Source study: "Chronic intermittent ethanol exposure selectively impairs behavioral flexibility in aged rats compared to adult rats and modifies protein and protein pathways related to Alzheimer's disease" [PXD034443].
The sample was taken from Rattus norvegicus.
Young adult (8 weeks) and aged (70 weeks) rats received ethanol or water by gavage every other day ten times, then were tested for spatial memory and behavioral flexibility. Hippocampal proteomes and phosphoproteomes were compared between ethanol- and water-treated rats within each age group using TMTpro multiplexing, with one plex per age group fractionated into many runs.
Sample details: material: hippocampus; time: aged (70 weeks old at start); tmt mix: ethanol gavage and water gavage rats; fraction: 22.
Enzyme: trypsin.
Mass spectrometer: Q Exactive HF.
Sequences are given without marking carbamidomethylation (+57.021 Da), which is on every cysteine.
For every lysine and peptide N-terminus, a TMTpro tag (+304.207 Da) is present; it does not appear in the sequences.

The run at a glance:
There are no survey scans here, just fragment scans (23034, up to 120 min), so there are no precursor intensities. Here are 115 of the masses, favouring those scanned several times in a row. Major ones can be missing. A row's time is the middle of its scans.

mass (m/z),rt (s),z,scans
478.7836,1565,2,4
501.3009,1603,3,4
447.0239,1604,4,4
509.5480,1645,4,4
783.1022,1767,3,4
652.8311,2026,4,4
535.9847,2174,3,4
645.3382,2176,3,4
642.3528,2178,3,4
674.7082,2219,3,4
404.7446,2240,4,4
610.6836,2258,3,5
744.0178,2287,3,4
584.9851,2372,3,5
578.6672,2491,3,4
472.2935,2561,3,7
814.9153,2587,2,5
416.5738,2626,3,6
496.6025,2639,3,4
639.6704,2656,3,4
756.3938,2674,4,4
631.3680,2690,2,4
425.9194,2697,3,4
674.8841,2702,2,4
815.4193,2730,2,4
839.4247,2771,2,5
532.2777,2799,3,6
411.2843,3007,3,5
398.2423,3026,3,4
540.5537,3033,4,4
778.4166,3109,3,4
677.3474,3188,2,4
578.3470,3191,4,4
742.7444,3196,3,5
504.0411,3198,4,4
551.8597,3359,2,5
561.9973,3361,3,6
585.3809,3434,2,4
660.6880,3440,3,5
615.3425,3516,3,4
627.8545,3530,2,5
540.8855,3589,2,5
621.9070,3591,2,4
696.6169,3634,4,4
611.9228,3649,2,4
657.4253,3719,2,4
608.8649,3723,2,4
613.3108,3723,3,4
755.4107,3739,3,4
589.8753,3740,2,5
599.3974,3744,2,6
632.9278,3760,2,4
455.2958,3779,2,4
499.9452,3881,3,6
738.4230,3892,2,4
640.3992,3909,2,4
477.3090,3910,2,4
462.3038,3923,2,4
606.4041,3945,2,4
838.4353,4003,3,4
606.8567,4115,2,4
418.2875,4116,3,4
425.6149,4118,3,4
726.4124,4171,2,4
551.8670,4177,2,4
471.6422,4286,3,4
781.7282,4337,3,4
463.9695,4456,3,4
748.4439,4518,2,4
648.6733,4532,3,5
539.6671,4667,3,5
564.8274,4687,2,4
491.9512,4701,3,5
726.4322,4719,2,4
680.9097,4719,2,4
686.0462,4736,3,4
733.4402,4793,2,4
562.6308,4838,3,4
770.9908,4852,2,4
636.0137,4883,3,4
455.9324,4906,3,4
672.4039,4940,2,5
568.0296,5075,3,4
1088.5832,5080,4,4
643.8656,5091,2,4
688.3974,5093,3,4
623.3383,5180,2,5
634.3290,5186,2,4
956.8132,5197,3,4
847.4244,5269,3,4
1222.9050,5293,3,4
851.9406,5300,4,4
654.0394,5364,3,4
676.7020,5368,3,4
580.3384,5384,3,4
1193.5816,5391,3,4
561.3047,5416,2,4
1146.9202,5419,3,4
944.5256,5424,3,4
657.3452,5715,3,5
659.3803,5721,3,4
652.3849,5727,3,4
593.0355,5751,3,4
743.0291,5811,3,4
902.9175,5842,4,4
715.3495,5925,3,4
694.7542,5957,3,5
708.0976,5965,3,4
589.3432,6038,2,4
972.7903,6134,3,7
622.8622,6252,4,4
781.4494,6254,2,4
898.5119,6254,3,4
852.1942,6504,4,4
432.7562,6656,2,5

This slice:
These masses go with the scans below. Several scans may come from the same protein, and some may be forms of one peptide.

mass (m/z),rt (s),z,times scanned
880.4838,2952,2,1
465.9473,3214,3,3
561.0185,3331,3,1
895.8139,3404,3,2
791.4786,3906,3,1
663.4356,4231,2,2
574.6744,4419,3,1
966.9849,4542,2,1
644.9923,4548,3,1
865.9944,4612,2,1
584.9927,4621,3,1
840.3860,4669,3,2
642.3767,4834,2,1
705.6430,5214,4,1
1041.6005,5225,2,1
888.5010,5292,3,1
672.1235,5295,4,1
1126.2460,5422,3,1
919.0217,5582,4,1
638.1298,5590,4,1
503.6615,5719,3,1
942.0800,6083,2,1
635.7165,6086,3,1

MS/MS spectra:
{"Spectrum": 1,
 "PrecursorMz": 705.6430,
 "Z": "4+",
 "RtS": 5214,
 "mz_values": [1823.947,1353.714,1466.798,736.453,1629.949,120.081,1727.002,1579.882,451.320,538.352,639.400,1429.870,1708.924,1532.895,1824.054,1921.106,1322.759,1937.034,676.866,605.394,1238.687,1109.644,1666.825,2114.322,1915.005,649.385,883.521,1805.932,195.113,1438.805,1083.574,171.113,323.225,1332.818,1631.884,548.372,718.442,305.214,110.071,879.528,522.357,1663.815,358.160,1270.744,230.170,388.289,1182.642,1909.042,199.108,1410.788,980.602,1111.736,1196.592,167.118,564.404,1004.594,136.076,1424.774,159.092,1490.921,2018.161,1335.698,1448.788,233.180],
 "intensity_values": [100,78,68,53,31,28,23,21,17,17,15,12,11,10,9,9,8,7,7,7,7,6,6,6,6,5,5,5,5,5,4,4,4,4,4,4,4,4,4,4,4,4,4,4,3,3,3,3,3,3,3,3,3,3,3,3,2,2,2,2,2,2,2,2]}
What each peak is: {"451.320": "y1", "538.352": "y2", "639.400": "y3", "736.453": "y4", "883.521": "y5", "980.602": "b3", "1109.644": "b4", "1238.687": "b5", "1353.714": "b6", "1466.798": "b7", "1579.882": "b8", "1708.924": "b9", "1823.947": "b10", "1937.034": "b11", "718.442": "y4-H2O", "1335.698": "b6-H2O", "1448.788": "b7-H2O", "1805.932": "b10-H2O", "1438.805": "a7", "1909.042": "a11", "171.113": "int(PT-CO)", "199.108": "int(PT)", "358.160": "int(EDI)", "120.081": "imm F", "305.214": "intact tag"}
Suggested sequence: KNEEEDIIEDLFPTSK (prob. 99%)
Source protein: X-ray repair cross complementing 5 (Xrcc5, A0ABK0LB79)

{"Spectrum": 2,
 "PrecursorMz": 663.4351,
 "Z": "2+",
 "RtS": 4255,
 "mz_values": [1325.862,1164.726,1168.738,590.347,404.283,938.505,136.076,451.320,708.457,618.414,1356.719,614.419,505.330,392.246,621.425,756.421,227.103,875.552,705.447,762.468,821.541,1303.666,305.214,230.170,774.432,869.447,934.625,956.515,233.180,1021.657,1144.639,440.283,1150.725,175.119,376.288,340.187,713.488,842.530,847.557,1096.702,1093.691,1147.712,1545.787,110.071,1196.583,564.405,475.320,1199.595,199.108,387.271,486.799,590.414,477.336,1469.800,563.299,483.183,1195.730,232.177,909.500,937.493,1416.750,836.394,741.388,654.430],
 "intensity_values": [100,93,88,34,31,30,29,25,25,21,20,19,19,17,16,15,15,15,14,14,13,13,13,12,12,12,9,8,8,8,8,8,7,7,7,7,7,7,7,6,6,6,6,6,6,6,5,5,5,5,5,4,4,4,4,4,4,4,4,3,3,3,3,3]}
What each peak is: {"451.320": "y1", "564.405": "y2", "621.425": "y3", "708.457": "y4", "821.541": "y5", "934.625": "y6", "392.246": "b1", "505.330": "b2", "618.414": "b3", "705.447": "b4", "762.468": "b5", "875.552": "b6", "477.336": "a2", "590.414": "a3", "847.557": "a6", "654.430": "prec-H2O^2", "1325.862": "prec", "305.214": "intact tag"}
Suggested sequence: SLLSGLK (prob. 95%)
Source protein: Junctophilin (Jph3, D3ZWH2)

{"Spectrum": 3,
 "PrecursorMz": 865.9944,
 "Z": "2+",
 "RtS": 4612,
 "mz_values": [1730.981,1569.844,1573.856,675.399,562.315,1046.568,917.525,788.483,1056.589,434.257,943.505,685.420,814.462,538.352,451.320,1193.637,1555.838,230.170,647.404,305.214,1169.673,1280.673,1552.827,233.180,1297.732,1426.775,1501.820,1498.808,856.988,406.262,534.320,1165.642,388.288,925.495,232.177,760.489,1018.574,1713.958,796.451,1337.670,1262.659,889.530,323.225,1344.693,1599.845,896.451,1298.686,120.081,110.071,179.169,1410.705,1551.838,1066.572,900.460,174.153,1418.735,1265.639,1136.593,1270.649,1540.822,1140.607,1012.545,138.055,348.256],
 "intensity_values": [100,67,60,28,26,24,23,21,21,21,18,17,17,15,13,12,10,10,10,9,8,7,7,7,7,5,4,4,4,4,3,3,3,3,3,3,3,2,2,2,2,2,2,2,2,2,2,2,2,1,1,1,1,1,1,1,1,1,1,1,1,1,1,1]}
What each peak is: {"451.320": "y1", "538.352": "y2", "685.420": "y3", "814.462": "y4", "943.505": "y5", "1056.589": "y6", "1169.673": "y7", "1297.732": "y8", "434.257": "b1", "562.315": "b2", "675.399": "b3", "788.483": "b4", "917.525": "b5", "1046.568": "b6", "1193.637": "b7", "1280.673": "b8", "796.451": "y4-H2O", "925.495": "y5-H2O", "1262.659": "b8-H2O", "406.262": "a1", "534.320": "a2", "647.404": "a3", "760.489": "a4", "889.530": "a5", "1018.574": "a6", "1165.642": "a7", "856.988": "prec-H2O^2", "1730.981": "prec", "120.081": "imm F", "305.214": "intact tag"}
Suggested sequence: EQILEEFSK (prob. 99%)
Source protein: Heterogeneous nuclear ribonucleoprotein Q (Syncrip, Q7TP47)

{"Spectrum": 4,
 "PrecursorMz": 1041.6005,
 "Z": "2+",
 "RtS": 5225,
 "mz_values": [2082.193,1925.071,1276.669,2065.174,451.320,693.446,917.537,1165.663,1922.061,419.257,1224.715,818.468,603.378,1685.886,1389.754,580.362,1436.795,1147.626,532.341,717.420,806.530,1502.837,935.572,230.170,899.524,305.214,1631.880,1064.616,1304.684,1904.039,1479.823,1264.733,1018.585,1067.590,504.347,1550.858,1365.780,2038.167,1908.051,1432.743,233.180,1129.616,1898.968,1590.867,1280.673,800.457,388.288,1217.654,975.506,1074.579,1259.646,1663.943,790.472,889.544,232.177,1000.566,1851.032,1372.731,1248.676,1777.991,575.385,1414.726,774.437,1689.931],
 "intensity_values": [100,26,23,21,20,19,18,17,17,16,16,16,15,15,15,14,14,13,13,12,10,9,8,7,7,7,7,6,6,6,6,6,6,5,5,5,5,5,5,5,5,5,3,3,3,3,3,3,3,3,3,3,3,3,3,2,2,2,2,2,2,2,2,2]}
What each peak is: {"451.320": "y1", "580.362": "y2", "693.446": "y3", "806.530": "y4", "935.572": "y5", "1064.616": "y6", "1165.663": "y7", "1264.733": "y8", "1365.780": "y9", "1479.823": "y10", "1550.858": "y11", "1663.943": "y12", "419.257": "b1", "532.341": "b2", "603.378": "b3", "717.420": "b4", "818.468": "b5", "917.537": "b6", "1018.585": "b7", "1147.626": "b8", "1276.669": "b9", "1389.754": "b10", "1502.837": "b11", "1631.880": "b12", "800.457": "b5-H2O", "899.524": "b6-H2O", "1000.566": "b7-H2O", "1129.616": "b8-H2O", "1259.646": "b9-NH3", "1372.731": "b10-NH3", "504.347": "a2", "575.385": "a3", "790.472": "a5", "889.544": "a6", "1248.676": "a9", "2082.193": "prec", "305.214": "intact tag"}
Suggested sequence: NLANTVTEEILEK (prob. 99%)
Source protein: Heterogeneous nuclear ribonucleoprotein Q (Syncrip, Q7TP47)

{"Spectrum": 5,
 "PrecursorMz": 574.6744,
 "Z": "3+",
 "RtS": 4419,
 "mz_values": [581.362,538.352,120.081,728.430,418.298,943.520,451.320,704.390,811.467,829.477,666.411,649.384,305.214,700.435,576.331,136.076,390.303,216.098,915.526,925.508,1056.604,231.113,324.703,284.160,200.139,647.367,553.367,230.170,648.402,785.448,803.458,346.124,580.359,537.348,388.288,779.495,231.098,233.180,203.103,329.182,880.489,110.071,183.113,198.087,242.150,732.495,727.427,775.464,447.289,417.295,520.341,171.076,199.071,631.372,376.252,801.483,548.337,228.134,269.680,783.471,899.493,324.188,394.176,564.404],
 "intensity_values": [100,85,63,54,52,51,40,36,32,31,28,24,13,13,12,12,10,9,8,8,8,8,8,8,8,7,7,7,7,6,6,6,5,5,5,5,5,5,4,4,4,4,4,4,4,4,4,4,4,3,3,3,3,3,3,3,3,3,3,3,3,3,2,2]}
What each peak is: {"451.320": "y1", "538.352": "y2", "269.680": "y2^2", "666.411": "y3", "779.495": "y4", "418.298": "b1", "581.362": "b2", "728.430": "b3", "829.477": "b4", "943.520": "b5", "1056.604": "b6", "520.341": "y2-H2O", "648.402": "y3-H2O", "649.384": "y3-NH3", "324.703": "y3-H2O^2", "811.467": "b4-H2O", "925.508": "b5-H2O", "390.303": "a1", "553.367": "a2", "700.435": "a3", "801.483": "a4", "915.526": "a5", "198.087": "int(TN-H2O)", "200.139": "int(NL-CO)", "216.098": "int(TN)", "228.134": "int(NL)", "242.150": "int(LQ)", "329.182": "int(TNL)", "120.081": "imm F", "136.076": "imm Y", "305.214": "intact tag"}
Suggested sequence: LYFTNLQSK (prob. 99%)
Source protein: Transmembrane protein 63B (Tmem63b, A0ABK0LLA6)

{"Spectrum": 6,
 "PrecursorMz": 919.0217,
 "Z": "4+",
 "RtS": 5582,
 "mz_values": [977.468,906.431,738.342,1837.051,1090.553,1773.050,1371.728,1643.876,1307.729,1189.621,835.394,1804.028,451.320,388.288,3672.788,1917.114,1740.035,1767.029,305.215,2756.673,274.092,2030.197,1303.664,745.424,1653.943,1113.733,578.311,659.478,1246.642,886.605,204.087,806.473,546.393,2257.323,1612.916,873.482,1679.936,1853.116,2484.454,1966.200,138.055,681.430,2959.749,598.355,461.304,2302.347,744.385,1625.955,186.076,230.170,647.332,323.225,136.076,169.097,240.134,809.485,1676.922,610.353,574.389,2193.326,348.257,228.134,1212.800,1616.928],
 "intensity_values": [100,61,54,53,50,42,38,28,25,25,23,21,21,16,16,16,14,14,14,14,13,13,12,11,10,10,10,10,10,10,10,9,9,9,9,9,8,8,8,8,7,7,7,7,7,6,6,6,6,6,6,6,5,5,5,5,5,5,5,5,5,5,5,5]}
What each peak is: {"451.320": "y1", "598.355": "y2", "745.424": "y3", "873.482": "y4", "1371.728": "y9", "1804.028": "y10", "1917.114": "y11", "2030.197": "y12", "2257.323": "y14", "2484.454": "y17", "1612.916": "y24^2", "578.311": "b3", "738.342": "b4", "835.394": "b5", "906.431": "b6", "977.468": "b7", "1090.553": "b8", "1189.621": "b9", "1246.642": "b10", "1303.664": "b11", "1643.876": "b14", "2302.347": "b17", "681.430": "y3-CH4SO", "809.485": "y4-CH4SO", "1307.729": "y9-CH4SO", "1740.035": "y10-CH4SO", "1853.116": "y11-CH4SO", "1966.200": "y12-CH4SO", "2193.326": "y14-CH4SO", "169.097": "int(PA)", "228.134": "int(IN)", "240.134": "int(PAA)", "546.393": "int(LK)", "659.478": "int(LLK)", "305.215": "intact tag"}
Suggested sequence: SGECPAAIVGGINLLLKPNTSVQFM[+15.9949]K (prob. 99%)
Source protein: Fatty acid synthase (Fasn, P12785)

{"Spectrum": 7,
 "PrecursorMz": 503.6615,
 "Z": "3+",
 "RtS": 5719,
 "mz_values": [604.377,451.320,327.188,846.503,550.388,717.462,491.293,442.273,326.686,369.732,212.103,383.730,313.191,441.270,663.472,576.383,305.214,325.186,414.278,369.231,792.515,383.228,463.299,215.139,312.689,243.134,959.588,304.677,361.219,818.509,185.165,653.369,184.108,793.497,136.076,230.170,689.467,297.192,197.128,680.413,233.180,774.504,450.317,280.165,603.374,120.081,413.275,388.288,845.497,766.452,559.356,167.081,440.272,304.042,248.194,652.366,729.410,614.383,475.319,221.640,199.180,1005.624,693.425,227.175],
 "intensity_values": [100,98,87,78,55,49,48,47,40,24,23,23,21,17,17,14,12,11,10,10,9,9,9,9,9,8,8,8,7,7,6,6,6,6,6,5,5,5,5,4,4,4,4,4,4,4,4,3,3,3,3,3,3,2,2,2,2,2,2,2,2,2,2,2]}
What each peak is: {"451.320": "y1", "550.388": "y2", "663.472": "y3", "792.515": "y4", "491.293": "b1", "604.377": "b2", "717.462": "b3", "846.503": "b4", "959.588": "b5", "774.504": "y4-H2O", "463.299": "a1", "576.383": "a2", "689.467": "a3", "818.509": "a4", "199.180": "int(LI-CO)", "215.139": "int(IE-CO)", "227.175": "int(LI)", "243.134": "int(IE)", "305.214": "intact tag"}
Suggested sequence: WLIELVK (prob. 99%)
Source protein: Serine/threonine-protein kinase TBK1 (Tbk1, D4A7D3)

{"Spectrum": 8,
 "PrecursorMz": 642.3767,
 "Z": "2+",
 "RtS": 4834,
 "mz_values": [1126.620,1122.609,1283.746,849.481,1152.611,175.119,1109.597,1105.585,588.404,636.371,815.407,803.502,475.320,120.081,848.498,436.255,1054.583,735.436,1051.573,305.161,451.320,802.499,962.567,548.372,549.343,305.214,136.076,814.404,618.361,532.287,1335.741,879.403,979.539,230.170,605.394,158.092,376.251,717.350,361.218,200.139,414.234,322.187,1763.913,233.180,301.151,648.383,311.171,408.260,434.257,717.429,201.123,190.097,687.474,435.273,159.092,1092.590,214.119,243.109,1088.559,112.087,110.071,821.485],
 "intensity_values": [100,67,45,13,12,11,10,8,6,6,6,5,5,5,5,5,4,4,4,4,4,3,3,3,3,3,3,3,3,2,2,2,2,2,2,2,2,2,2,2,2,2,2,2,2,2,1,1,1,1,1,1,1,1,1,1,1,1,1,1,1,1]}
What each peak is: {"175.119": "y1", "322.187": "y2", "435.273": "y3", "648.383": "y5", "848.498": "y7", "436.255": "b1", "549.343": "b2", "636.371": "b3", "735.436": "b4", "849.481": "b5", "962.567": "b6", "158.092": "y1-NH3", "305.161": "y2-NH3", "532.287": "y4-NH3", "618.361": "b3-H2O", "717.429": "b4-H2O", "408.260": "a1", "821.485": "a5", "1283.746": "prec", "112.087": "imm R-NH3", "120.081": "imm F", "305.214": "intact tag"}
Suggested sequence: MISVNIFR (prob. 99%)
Source protein: Serine/threonine-protein phosphatase 2A 56 kDa regulatory subunit beta isoform (Ppp2r5b, Q80W83)
Looks chimeric with: AVLVDLEPGTM[+15.9949]DSVR, charge 3, m/z 641.35; its peaks: y3 361.218, b2 475.320, b3 588.404, b4 687.474, b5 802.499

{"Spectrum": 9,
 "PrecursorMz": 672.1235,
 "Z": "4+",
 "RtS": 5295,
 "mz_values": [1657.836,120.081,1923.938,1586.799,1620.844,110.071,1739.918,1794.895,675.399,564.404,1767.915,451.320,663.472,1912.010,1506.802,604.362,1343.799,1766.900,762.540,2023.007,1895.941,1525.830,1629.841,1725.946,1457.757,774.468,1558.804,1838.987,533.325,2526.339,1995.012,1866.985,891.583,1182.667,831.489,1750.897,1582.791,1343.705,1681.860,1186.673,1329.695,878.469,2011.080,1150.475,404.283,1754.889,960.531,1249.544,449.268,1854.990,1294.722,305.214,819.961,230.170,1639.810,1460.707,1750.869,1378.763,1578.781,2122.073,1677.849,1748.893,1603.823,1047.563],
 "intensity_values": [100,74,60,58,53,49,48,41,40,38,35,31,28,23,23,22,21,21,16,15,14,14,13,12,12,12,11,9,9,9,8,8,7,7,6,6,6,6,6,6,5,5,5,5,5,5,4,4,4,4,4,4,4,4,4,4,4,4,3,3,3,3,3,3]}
What each peak is: {"451.320": "y1", "564.404": "y2", "663.472": "y3", "762.540": "y4", "891.583": "y5", "1378.763": "y9", "1525.830": "y10", "819.961": "y11^2", "1725.946": "y12", "1854.990": "y13", "1912.010": "y14", "2011.080": "y15", "404.283": "b1", "533.325": "b2", "604.362": "b3", "675.399": "b4", "774.468": "b5", "831.489": "b6", "960.531": "b7", "1047.563": "b8", "1586.799": "b12", "1657.836": "b13", "1794.895": "b14", "1923.938": "b15", "2023.007": "b16", "2122.073": "b17", "1558.804": "a12", "1629.841": "a13", "1766.900": "a14", "1895.941": "a15", "1995.012": "a16", "110.071": "imm H", "120.081": "imm F", "305.214": "intact tag", "1767.915": "a14 iso1"}
Suggested sequence: VEAAVGESLFQEAHEVVLK with a sodium ion in place of a proton (+21.982 Da) (unlocalised) (prob. 90%)
Source protein: glutathione transferase (Gstt3, A0A8I6GKZ0)

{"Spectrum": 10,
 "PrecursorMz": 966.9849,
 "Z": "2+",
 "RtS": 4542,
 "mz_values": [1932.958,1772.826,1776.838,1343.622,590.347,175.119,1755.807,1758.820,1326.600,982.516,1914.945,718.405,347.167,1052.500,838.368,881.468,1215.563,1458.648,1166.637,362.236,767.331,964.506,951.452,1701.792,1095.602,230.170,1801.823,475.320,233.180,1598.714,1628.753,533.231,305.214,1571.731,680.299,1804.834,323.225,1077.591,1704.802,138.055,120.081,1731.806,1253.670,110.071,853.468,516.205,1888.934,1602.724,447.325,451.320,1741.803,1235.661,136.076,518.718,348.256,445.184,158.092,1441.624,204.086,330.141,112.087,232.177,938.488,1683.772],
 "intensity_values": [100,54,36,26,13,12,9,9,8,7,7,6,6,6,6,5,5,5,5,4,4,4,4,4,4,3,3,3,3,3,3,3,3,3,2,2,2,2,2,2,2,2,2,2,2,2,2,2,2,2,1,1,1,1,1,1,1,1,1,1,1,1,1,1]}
What each peak is: {"175.119": "y1", "347.167": "y3", "533.231": "y5", "680.299": "y6", "767.331": "y7", "838.368": "y8", "951.452": "y9", "1052.500": "y10", "1215.563": "y11", "1343.622": "y12", "1458.648": "y13", "1571.731": "y14", "362.236": "b1", "475.320": "b2", "590.347": "b3", "718.405": "b4", "881.468": "b5", "982.516": "b6", "1095.602": "b7", "1166.637": "b8", "1253.670": "b9", "158.092": "y1-NH3", "330.141": "y3-NH3", "516.205": "y5-NH3", "1326.600": "y12-NH3", "1441.624": "y13-NH3", "964.506": "b6-H2O", "1077.591": "b7-H2O", "1235.661": "b9-H2O", "447.325": "a2", "853.468": "a5", "1932.958": "prec", "112.087": "imm R-NH3", "120.081": "imm F", "136.076": "imm Y", "305.214": "intact tag"}
Suggested sequence: GLDQYTLASFGEGDR (prob. 99%)
Source protein: FRY microtubule binding protein (Fry, A0A096MKB4)

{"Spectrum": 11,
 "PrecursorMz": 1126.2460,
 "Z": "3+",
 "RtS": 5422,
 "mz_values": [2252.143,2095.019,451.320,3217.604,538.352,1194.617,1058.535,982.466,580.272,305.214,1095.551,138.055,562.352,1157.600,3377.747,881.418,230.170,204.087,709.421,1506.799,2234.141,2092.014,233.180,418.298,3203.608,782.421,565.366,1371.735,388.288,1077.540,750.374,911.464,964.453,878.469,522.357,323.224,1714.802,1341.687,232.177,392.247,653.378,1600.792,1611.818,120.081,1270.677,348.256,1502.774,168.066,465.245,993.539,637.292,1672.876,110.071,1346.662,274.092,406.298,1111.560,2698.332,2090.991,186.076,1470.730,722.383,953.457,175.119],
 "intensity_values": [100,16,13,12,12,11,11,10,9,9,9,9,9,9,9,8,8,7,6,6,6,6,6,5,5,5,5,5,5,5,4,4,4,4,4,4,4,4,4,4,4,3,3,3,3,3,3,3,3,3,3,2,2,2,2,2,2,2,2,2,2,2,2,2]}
What each peak is: none made
Suggested sequence: unidentified

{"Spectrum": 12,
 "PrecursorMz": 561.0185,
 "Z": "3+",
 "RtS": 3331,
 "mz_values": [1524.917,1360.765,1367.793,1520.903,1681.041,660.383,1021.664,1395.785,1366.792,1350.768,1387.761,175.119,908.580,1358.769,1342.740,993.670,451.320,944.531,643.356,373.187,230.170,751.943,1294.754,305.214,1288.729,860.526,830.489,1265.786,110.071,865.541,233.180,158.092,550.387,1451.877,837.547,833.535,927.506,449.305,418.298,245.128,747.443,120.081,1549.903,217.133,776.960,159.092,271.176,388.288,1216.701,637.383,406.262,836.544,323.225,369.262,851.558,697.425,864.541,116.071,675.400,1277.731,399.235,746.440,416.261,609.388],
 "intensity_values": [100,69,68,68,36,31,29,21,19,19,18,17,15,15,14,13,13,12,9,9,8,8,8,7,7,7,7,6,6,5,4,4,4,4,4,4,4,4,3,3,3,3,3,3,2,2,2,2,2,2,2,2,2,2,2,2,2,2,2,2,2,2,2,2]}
What each peak is: {"175.119": "y1", "416.261": "y3", "660.383": "y5", "830.489": "y7", "944.531": "y8", "369.262": "b1^2", "851.558": "b2", "908.580": "b3", "1021.664": "b4", "1265.786": "b6", "697.425": "b7^2", "158.092": "y1-NH3", "271.176": "y2-NH3", "399.235": "y3-NH3", "643.356": "y5-NH3", "927.506": "y8-NH3", "993.670": "a4", "1681.041": "prec", "373.187": "int(PFQ)", "120.081": "imm F", "305.214": "intact tag"}
Suggested sequence: KNGIPFQLR (prob. 99%)
Source protein: glutathione transferase (Gstt3, A0A8I6GKZ0)

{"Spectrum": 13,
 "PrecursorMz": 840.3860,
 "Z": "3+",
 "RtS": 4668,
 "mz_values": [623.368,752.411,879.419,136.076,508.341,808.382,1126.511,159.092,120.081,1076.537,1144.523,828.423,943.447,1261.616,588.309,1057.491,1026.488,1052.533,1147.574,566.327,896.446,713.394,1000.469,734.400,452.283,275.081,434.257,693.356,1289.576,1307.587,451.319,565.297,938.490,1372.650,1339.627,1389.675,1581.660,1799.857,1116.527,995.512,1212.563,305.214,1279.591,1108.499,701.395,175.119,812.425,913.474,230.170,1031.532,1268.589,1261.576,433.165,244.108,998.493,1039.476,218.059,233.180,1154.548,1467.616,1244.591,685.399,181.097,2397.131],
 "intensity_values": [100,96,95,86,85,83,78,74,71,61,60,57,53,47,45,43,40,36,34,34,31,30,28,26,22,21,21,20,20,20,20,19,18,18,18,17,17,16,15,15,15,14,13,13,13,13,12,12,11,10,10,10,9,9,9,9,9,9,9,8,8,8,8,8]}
What each peak is: {"451.319": "y1", "508.341": "y2", "623.368": "y3", "752.411": "y4", "938.490": "y5", "995.512": "y6", "1052.533": "y7", "1212.563": "y8", "452.283": "b1", "566.327": "b2", "713.394": "b3", "828.423": "b4", "943.447": "b5", "1000.469": "b6", "1057.491": "b7", "1144.523": "b8", "1307.587": "b9", "1467.616": "b10", "1581.660": "b12", "734.400": "y4-H2O", "1039.476": "b7-H2O", "1126.511": "b8-H2O", "1289.576": "b9-H2O", "685.399": "a3", "1116.527": "a8", "1279.591": "a9", "218.059": "int(CG)", "244.108": "int(GW)", "275.081": "int(CGG)", "120.081": "imm F", "136.076": "imm Y", "159.092": "imm W", "305.214": "intact tag"}
Suggested sequence: FNFDDGGSYCGGWEDGK (prob. 99%)
Source protein: Junctophilin (Jph3, D3ZWH2)

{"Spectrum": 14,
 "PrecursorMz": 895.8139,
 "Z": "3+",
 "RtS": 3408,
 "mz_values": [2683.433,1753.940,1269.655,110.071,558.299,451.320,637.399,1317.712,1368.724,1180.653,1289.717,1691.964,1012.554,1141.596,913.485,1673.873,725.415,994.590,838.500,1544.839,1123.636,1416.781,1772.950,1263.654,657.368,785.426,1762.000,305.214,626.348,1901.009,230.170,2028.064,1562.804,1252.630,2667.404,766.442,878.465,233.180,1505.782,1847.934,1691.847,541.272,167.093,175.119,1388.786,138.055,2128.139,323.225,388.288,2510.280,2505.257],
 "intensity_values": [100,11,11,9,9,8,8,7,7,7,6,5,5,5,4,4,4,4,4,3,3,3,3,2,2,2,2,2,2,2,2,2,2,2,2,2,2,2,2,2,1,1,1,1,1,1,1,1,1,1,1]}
What each peak is: {"175.119": "y1", "558.299": "y5", "657.368": "y6", "785.426": "y7", "913.485": "y8", "1012.554": "y9", "1141.596": "y10", "1269.655": "y11", "1368.724": "y12", "1505.782": "y13", "1562.804": "y14", "1691.847": "y15", "1847.934": "y17", "626.348": "b3", "725.415": "b4", "838.500": "b5", "994.590": "b7", "1123.636": "b8", "1180.653": "b9", "1317.712": "b10", "1416.781": "b11", "1544.839": "b12", "1673.873": "b13", "1772.950": "b14", "1901.009": "b15", "2128.139": "b17", "541.272": "y5-NH3", "1252.630": "y11-NH3", "878.465": "b14-NH3^2", "1289.717": "a10", "1388.786": "a11", "110.071": "imm H", "305.214": "intact tag"}
Suggested sequence: GYTVLGVEGHVQEVQQVPASQR (prob. 99%)
Source protein: Fatty acid synthase (Fasn, P12785)

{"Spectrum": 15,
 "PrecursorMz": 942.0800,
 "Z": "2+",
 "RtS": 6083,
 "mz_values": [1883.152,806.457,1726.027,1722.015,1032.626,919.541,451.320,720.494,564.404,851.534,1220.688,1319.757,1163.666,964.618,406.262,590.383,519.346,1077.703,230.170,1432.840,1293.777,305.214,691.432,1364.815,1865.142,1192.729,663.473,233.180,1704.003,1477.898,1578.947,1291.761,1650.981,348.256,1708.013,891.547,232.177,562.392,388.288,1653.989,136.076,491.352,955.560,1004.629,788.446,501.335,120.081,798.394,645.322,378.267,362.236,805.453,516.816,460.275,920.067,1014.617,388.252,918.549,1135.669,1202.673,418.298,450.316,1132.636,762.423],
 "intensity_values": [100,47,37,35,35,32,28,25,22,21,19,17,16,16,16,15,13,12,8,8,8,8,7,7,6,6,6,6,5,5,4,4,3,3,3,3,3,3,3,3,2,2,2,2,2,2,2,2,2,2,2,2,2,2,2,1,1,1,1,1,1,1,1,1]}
What each peak is: {"451.320": "y1", "564.404": "y2", "663.473": "y3", "720.494": "y4", "851.534": "y5", "964.618": "y6", "1077.703": "y7", "1192.729": "y8", "1293.777": "y9", "1364.815": "y10", "1477.898": "y11", "406.262": "b1", "519.346": "b2", "590.383": "b3", "691.432": "b4", "806.457": "b5", "919.541": "b6", "1032.626": "b7", "1163.666": "b8", "1220.688": "b9", "1319.757": "b10", "1432.840": "b11", "501.335": "b2-H2O", "788.446": "b5-H2O", "1014.617": "b7-H2O", "1202.673": "b9-H2O", "378.267": "a1", "491.352": "a2", "562.392": "a3", "891.547": "a6", "1004.629": "a7", "1135.669": "a8", "1291.761": "a10", "1883.152": "prec", "305.214": "intact tag"}
Suggested sequence: TLATDILMGVLK (prob. 99%)
Source protein: ATP-dependent RNA helicase DHX15 (Dhx15, A0A8I5ZT94)

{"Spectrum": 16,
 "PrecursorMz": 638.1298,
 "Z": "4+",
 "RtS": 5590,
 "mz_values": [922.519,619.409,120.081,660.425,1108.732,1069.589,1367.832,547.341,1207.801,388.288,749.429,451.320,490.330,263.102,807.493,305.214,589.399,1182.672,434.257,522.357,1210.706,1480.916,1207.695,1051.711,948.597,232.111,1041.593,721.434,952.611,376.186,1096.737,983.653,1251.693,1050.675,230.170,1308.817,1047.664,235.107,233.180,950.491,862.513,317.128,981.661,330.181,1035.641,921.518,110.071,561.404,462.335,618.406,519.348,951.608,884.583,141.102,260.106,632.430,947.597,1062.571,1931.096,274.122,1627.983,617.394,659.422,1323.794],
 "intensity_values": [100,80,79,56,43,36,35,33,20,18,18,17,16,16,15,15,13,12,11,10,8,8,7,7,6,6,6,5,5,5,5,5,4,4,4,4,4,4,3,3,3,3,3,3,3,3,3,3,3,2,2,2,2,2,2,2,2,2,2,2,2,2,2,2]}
What each peak is: {"451.320": "y1", "522.357": "y2", "619.409": "y3", "1051.711": "y4", "1108.732": "y5", "1207.801": "y6", "1367.832": "y7", "1480.916": "y8", "1627.983": "y9", "434.257": "b1", "547.341": "b2", "660.425": "b3", "807.493": "b4", "922.519": "b5", "1069.589": "b6", "1182.672": "b7", "1931.096": "b11", "519.348": "a2", "632.430": "a3", "1041.593": "a6", "232.111": "int(CV-CO)", "235.107": "int(FD-CO)", "260.106": "int(CV)", "263.102": "int(FD)", "274.122": "int(LC)", "317.128": "int(CVG)", "376.186": "int(IFD)", "462.335": "int(GK-CO)", "490.330": "int(GK)", "589.399": "int(VGK)", "749.429": "int(CVGK)", "120.081": "imm F", "305.214": "intact tag"}
Suggested sequence: EIIFDFLCVGKPAK (prob. 99%)
Source protein: FRY microtubule binding protein (Fry, A0A096MKB4)

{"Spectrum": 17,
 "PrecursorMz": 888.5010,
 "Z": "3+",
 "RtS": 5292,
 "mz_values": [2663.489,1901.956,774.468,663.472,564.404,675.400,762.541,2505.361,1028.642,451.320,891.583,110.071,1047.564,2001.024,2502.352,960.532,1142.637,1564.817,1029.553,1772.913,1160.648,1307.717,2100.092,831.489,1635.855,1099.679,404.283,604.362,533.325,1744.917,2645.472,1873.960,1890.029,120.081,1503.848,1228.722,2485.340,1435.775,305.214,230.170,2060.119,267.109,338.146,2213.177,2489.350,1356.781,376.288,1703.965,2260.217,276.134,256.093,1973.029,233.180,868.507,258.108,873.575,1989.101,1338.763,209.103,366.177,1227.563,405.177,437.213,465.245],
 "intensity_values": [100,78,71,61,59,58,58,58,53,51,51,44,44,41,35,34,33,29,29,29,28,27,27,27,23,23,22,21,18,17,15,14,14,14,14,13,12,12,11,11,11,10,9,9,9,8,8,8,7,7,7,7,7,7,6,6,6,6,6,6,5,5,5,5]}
Against scan 9, the neutral mass is about 21.98 Da lighter. The peaks in common include that scan's b6, b7, b8, y1, y2, y3, y4 and y5. Shifted by that mass: scan 9's b12 to 1564.817, b13 to 1635.855, b14 to 1772.913, b15 to 1901.956, b16 to 2001.024.
What each peak is: {"451.320": "y1", "564.404": "y2", "663.472": "y3", "762.541": "y4", "891.583": "y5", "1028.642": "y6", "1099.679": "y7", "1228.722": "y8", "1356.781": "y9", "1503.848": "y10", "1703.965": "y12", "1890.029": "y14", "1989.101": "y15", "2060.119": "y16", "2260.217": "y18", "404.283": "b1", "533.325": "b2", "604.362": "b3", "675.400": "b4", "774.468": "b5", "831.489": "b6", "960.532": "b7", "1047.564": "b8", "1160.648": "b9", "1307.717": "b10", "1435.775": "b11", "1564.817": "b12", "1635.855": "b13", "1772.913": "b14", "1901.956": "b15", "2001.024": "b16", "2100.092": "b17", "2213.177": "b18", "873.575": "y5-H2O", "1338.763": "y9-H2O", "1029.553": "b8-H2O", "1142.637": "b9-H2O", "376.288": "a1", "1744.917": "a14", "1873.960": "a15", "1973.029": "a16", "2663.489": "prec", "209.103": "int(AH)", "258.108": "int(QE)", "267.109": "int(HE)", "276.134": "int(FQ)", "338.146": "int(EAH)", "366.177": "int(HEV)", "405.177": "int(FQE)", "437.213": "int(AHEV)", "465.245": "int(HEVV)", "110.071": "imm H", "120.081": "imm F", "305.214": "intact tag"}
Suggested sequence: VEAAVGESLFQEAHEVVLK (prob. 99%)
Source protein: glutathione transferase (Gstt3, A0A8I6GKZ0)

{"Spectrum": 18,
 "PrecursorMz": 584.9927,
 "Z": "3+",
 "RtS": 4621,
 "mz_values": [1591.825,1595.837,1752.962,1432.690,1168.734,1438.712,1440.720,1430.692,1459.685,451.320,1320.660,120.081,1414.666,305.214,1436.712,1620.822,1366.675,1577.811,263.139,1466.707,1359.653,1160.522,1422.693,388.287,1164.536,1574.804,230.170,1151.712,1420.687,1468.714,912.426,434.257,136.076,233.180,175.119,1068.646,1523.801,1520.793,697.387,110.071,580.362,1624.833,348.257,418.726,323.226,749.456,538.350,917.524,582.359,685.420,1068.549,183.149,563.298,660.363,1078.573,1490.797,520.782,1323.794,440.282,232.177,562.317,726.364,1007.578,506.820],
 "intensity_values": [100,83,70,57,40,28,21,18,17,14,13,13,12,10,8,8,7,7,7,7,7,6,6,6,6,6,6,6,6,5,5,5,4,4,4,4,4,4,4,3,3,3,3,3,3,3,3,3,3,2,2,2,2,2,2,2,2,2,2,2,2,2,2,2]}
What each peak is: {"451.320": "y1", "538.350": "y2", "685.420": "y3", "418.726": "y4^2", "1078.573": "y6", "660.363": "y8^2", "434.257": "b1", "562.317": "b2", "917.524": "b5", "1068.549": "b6", "1752.962": "prec", "120.081": "imm F", "305.214": "intact tag"}
Suggested sequence: EQILEEFSK plus a sodium ion in place of a proton (+21.982 Da), site not determined (prob. 40%); something else (prob. 60%)
Source protein: Heterogeneous nuclear ribonucleoprotein Q (Syncrip, Q7TP47), if the peptide is right

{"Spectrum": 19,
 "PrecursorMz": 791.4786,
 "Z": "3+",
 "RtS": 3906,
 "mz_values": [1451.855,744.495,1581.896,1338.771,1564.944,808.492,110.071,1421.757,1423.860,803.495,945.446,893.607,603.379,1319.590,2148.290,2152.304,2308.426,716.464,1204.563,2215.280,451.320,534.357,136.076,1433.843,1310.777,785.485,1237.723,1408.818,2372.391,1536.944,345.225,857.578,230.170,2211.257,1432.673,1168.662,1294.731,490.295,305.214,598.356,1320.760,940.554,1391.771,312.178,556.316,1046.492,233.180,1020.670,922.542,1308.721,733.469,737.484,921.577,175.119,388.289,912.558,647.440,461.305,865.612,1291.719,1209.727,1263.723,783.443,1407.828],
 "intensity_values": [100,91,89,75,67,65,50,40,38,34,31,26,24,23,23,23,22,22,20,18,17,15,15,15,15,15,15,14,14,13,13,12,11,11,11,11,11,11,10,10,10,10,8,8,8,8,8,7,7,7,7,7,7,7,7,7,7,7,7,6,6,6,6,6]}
What each peak is: {"451.320": "y1", "598.356": "y2", "808.492": "y4", "921.577": "y5", "461.305": "b2", "893.607": "b3", "1237.723": "b6", "1338.771": "b7", "1451.855": "b8", "1564.944": "b9", "534.357": "y2-CH4SO", "647.440": "y3-CH4SO", "744.495": "y4-CH4SO", "857.578": "y5-CH4SO", "1320.760": "b7-H2O", "1433.843": "b8-H2O", "865.612": "a3", "1209.727": "a6", "1310.777": "a7", "1423.860": "a8", "1536.944": "a9", "305.214": "intact tag"}
Suggested sequence: GVKPSCTIIPLM[+15.9949]K (prob. 99%)
Source protein: Fatty acid synthase (Fasn, P12785)
Looks chimeric with: NALISHLDGTTPVCEDIGR, charge 3, m/z 791.41; its peaks: y1 175.119, y3 345.225, b2 490.295, b3 603.379, b4 716.464, b5 803.495, b6 940.554, y8 945.446, y9 1046.492, b8 1168.662, y11 1204.563, y12 1319.590, y13 1432.673

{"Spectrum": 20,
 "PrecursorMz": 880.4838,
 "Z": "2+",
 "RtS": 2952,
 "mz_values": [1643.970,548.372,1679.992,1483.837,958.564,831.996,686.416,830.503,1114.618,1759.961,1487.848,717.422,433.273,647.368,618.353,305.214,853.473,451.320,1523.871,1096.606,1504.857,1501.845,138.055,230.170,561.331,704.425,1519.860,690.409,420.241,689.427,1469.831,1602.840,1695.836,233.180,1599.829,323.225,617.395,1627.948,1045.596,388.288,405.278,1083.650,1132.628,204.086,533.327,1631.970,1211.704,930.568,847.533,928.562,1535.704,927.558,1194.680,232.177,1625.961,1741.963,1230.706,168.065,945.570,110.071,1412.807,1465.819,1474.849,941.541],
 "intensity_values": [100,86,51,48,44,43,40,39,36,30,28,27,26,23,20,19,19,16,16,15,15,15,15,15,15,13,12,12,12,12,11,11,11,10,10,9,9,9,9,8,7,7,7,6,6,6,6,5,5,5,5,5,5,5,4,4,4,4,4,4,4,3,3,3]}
What each peak is: {"451.320": "y1", "548.372": "y2", "433.273": "b1", "561.331": "b2", "618.353": "b3", "717.422": "b4", "830.503": "b5", "958.564": "b6", "1045.596": "b7", "617.395": "y3-H3PO4", "704.425": "y4-H3PO4", "945.570": "y6-H3PO4", "941.541": "b6-NH3", "1114.618": "b8-H3PO4", "405.278": "a1", "689.427": "a4", "930.568": "a6", "1759.961": "prec", "305.214": "intact tag"}
Suggested sequence: QQGVLQSS[+79.9663]PK (prob. 99%)
Source protein: Phospholipid phosphatase-related protein type 4 (Plppr4, Q7TMB7)

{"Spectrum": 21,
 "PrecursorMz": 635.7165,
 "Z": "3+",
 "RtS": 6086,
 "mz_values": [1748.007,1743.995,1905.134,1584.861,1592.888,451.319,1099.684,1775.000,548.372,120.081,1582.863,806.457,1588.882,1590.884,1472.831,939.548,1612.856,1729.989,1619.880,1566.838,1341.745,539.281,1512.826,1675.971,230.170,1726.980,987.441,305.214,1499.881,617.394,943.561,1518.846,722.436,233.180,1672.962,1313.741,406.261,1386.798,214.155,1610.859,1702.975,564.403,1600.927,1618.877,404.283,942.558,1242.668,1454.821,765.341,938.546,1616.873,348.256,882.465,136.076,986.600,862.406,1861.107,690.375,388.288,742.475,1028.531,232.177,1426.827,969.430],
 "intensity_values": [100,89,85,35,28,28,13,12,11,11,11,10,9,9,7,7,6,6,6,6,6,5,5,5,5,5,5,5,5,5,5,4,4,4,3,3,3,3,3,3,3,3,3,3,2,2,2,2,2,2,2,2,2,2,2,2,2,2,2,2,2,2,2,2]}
What each peak is: none made
Suggested sequence: unassigned

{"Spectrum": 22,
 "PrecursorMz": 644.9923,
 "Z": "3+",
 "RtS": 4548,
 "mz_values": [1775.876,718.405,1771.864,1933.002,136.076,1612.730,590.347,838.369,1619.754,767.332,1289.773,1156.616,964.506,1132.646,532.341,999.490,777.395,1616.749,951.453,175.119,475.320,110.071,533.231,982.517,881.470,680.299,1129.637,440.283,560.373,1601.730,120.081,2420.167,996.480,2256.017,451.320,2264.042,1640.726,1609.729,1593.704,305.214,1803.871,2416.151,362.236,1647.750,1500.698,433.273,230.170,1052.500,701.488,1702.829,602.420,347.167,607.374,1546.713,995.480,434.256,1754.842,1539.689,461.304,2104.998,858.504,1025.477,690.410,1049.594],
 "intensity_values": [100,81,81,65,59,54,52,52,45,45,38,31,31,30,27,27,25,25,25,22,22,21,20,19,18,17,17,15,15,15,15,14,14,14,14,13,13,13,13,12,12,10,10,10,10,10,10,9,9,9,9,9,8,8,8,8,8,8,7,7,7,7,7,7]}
Same neutral mass as scan 10, at another charge and at about the same time. The peaks in common include scan 10's y1, y3, y5, y6, y7, y8, y9 and y10.
What each peak is: {"175.119": "y1", "347.167": "y3", "533.231": "y5", "680.299": "y6", "767.332": "y7", "838.369": "y8", "951.453": "y9", "1052.500": "y10", "362.236": "b1", "475.320": "b2", "590.347": "b3", "718.405": "b4", "881.470": "b5", "982.517": "b6", "964.506": "b6-H2O", "690.410": "a4", "120.081": "imm F", "136.076": "imm Y", "305.214": "intact tag"}
Suggested sequence: GLDQYTLASFGEGDR (prob. 99%)
Source protein: FRY microtubule binding protein (Fry, A0A096MKB4)

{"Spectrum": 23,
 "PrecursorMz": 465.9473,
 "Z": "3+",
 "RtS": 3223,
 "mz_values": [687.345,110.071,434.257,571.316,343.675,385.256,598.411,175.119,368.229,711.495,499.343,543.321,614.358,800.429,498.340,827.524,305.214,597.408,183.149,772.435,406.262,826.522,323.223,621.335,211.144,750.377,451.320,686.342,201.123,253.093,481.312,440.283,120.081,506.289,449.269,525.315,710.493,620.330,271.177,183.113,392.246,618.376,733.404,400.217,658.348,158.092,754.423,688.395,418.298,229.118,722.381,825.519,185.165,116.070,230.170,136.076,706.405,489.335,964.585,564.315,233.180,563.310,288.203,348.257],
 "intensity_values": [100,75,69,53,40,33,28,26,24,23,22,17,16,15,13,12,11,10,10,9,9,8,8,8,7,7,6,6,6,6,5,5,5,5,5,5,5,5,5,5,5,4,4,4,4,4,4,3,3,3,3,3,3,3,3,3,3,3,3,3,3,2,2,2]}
What each peak is: {"175.119": "y1", "288.203": "y2", "385.256": "y3", "498.340": "y4", "597.408": "y5", "710.493": "y6", "825.519": "y7", "434.257": "b1", "571.316": "b2", "686.342": "b3", "343.675": "b3^2", "400.217": "b4^2", "506.289": "b6^2", "158.092": "y1-NH3", "271.177": "y2-NH3", "368.229": "y3-NH3", "481.312": "y4-NH3", "406.262": "a1", "543.321": "a2", "658.348": "a3", "183.149": "int(LP-CO)", "201.123": "int(DL-CO)", "211.144": "int(LP)", "229.118": "int(DL)", "253.093": "int(HD)", "110.071": "imm H", "305.214": "intact tag"}
Suggested sequence: EHDLVLPIR (prob. 99%)
Source protein: Fatty acid synthase (Fasn, P12785)

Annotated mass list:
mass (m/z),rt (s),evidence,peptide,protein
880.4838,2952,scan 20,QQGVLQSS[+79.9663]PK,Plppr4
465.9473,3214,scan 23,EHDLVLPIR,Fasn
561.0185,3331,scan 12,KNGIPFQLR,Gstt3
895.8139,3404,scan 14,GYTVLGVEGHVQEVQQVPASQR,Fasn
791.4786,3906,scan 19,GVKPSCTIIPLM[+15.9949]K,Fasn
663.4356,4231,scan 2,SLLSGLK,Jph3
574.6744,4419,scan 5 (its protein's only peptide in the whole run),LYFTNLQSK,Tmem63b (rests on one peptide)
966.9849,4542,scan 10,GLDQYTLASFGEGDR,Fry
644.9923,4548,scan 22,GLDQYTLASFGEGDR,Fry
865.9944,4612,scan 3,EQILEEFSK,Syncrip
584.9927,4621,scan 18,EQILEEFSK + a sodium ion in place of a proton (+21.982 Da) (site open) (only a guess),"Syncrip, if the peptide is right"
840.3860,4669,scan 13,FNFDDGGSYCGGWEDGK,Jph3
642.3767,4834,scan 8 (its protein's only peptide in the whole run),MISVNIFR,Ppp2r5b (rests on one peptide)
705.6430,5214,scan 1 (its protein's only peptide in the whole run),KNEEEDIIEDLFPTSK,Xrcc5 (rests on one peptide)
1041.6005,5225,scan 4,NLANTVTEEILEK,Syncrip
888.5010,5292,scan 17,VEAAVGESLFQEAHEVVLK,Gstt3
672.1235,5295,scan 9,VEAAVGESLFQEAHEVVLK + a sodium ion in place of a proton (+21.982 Da) (site open),Gstt3
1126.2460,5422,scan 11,not assigned,-
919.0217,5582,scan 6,SGECPAAIVGGINLLLKPNTSVQFM[+15.9949]K,Fasn
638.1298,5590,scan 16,EIIFDFLCVGKPAK,Fry
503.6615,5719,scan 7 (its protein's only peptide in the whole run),WLIELVK,Tbk1 (rests on one peptide)
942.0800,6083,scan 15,TLATDILMGVLK,Dhx15
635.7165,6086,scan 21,not assigned,-

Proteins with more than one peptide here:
- Scans 2 and 13: 2 peptides of Junctophilin (Jph3, D3ZWH2). These scans cover residues 7-23 and 218-224 of its 749 residues.
- Scans 3 and 4: 2 peptides of Heterogeneous nuclear ribonucleoprotein Q (Syncrip, Q7TP47). These scans cover residues 167-175 and 254-266 of its 533 residues. Scan 18 may belong here too.
- Scans 6, 14, 19 and 23: 4 peptides of Fatty acid synthase (Fasn, P12785). These scans cover residues 177-202, 469-490, 774-786 and 2164-2172 of its 2505 residues.
- Scans 9, 12 and 17: 2 peptides of glutathione transferase (Gstt3, A0A8I6GKZ0). These scans cover residues 80-88 and 255-273 of its 298 residues.
- Scans 10, 16 and 22: 2 peptides of FRY microtubule binding protein (Fry, A0A096MKB4). These scans cover residues 518-531 and 2684-2698 of its 3056 residues.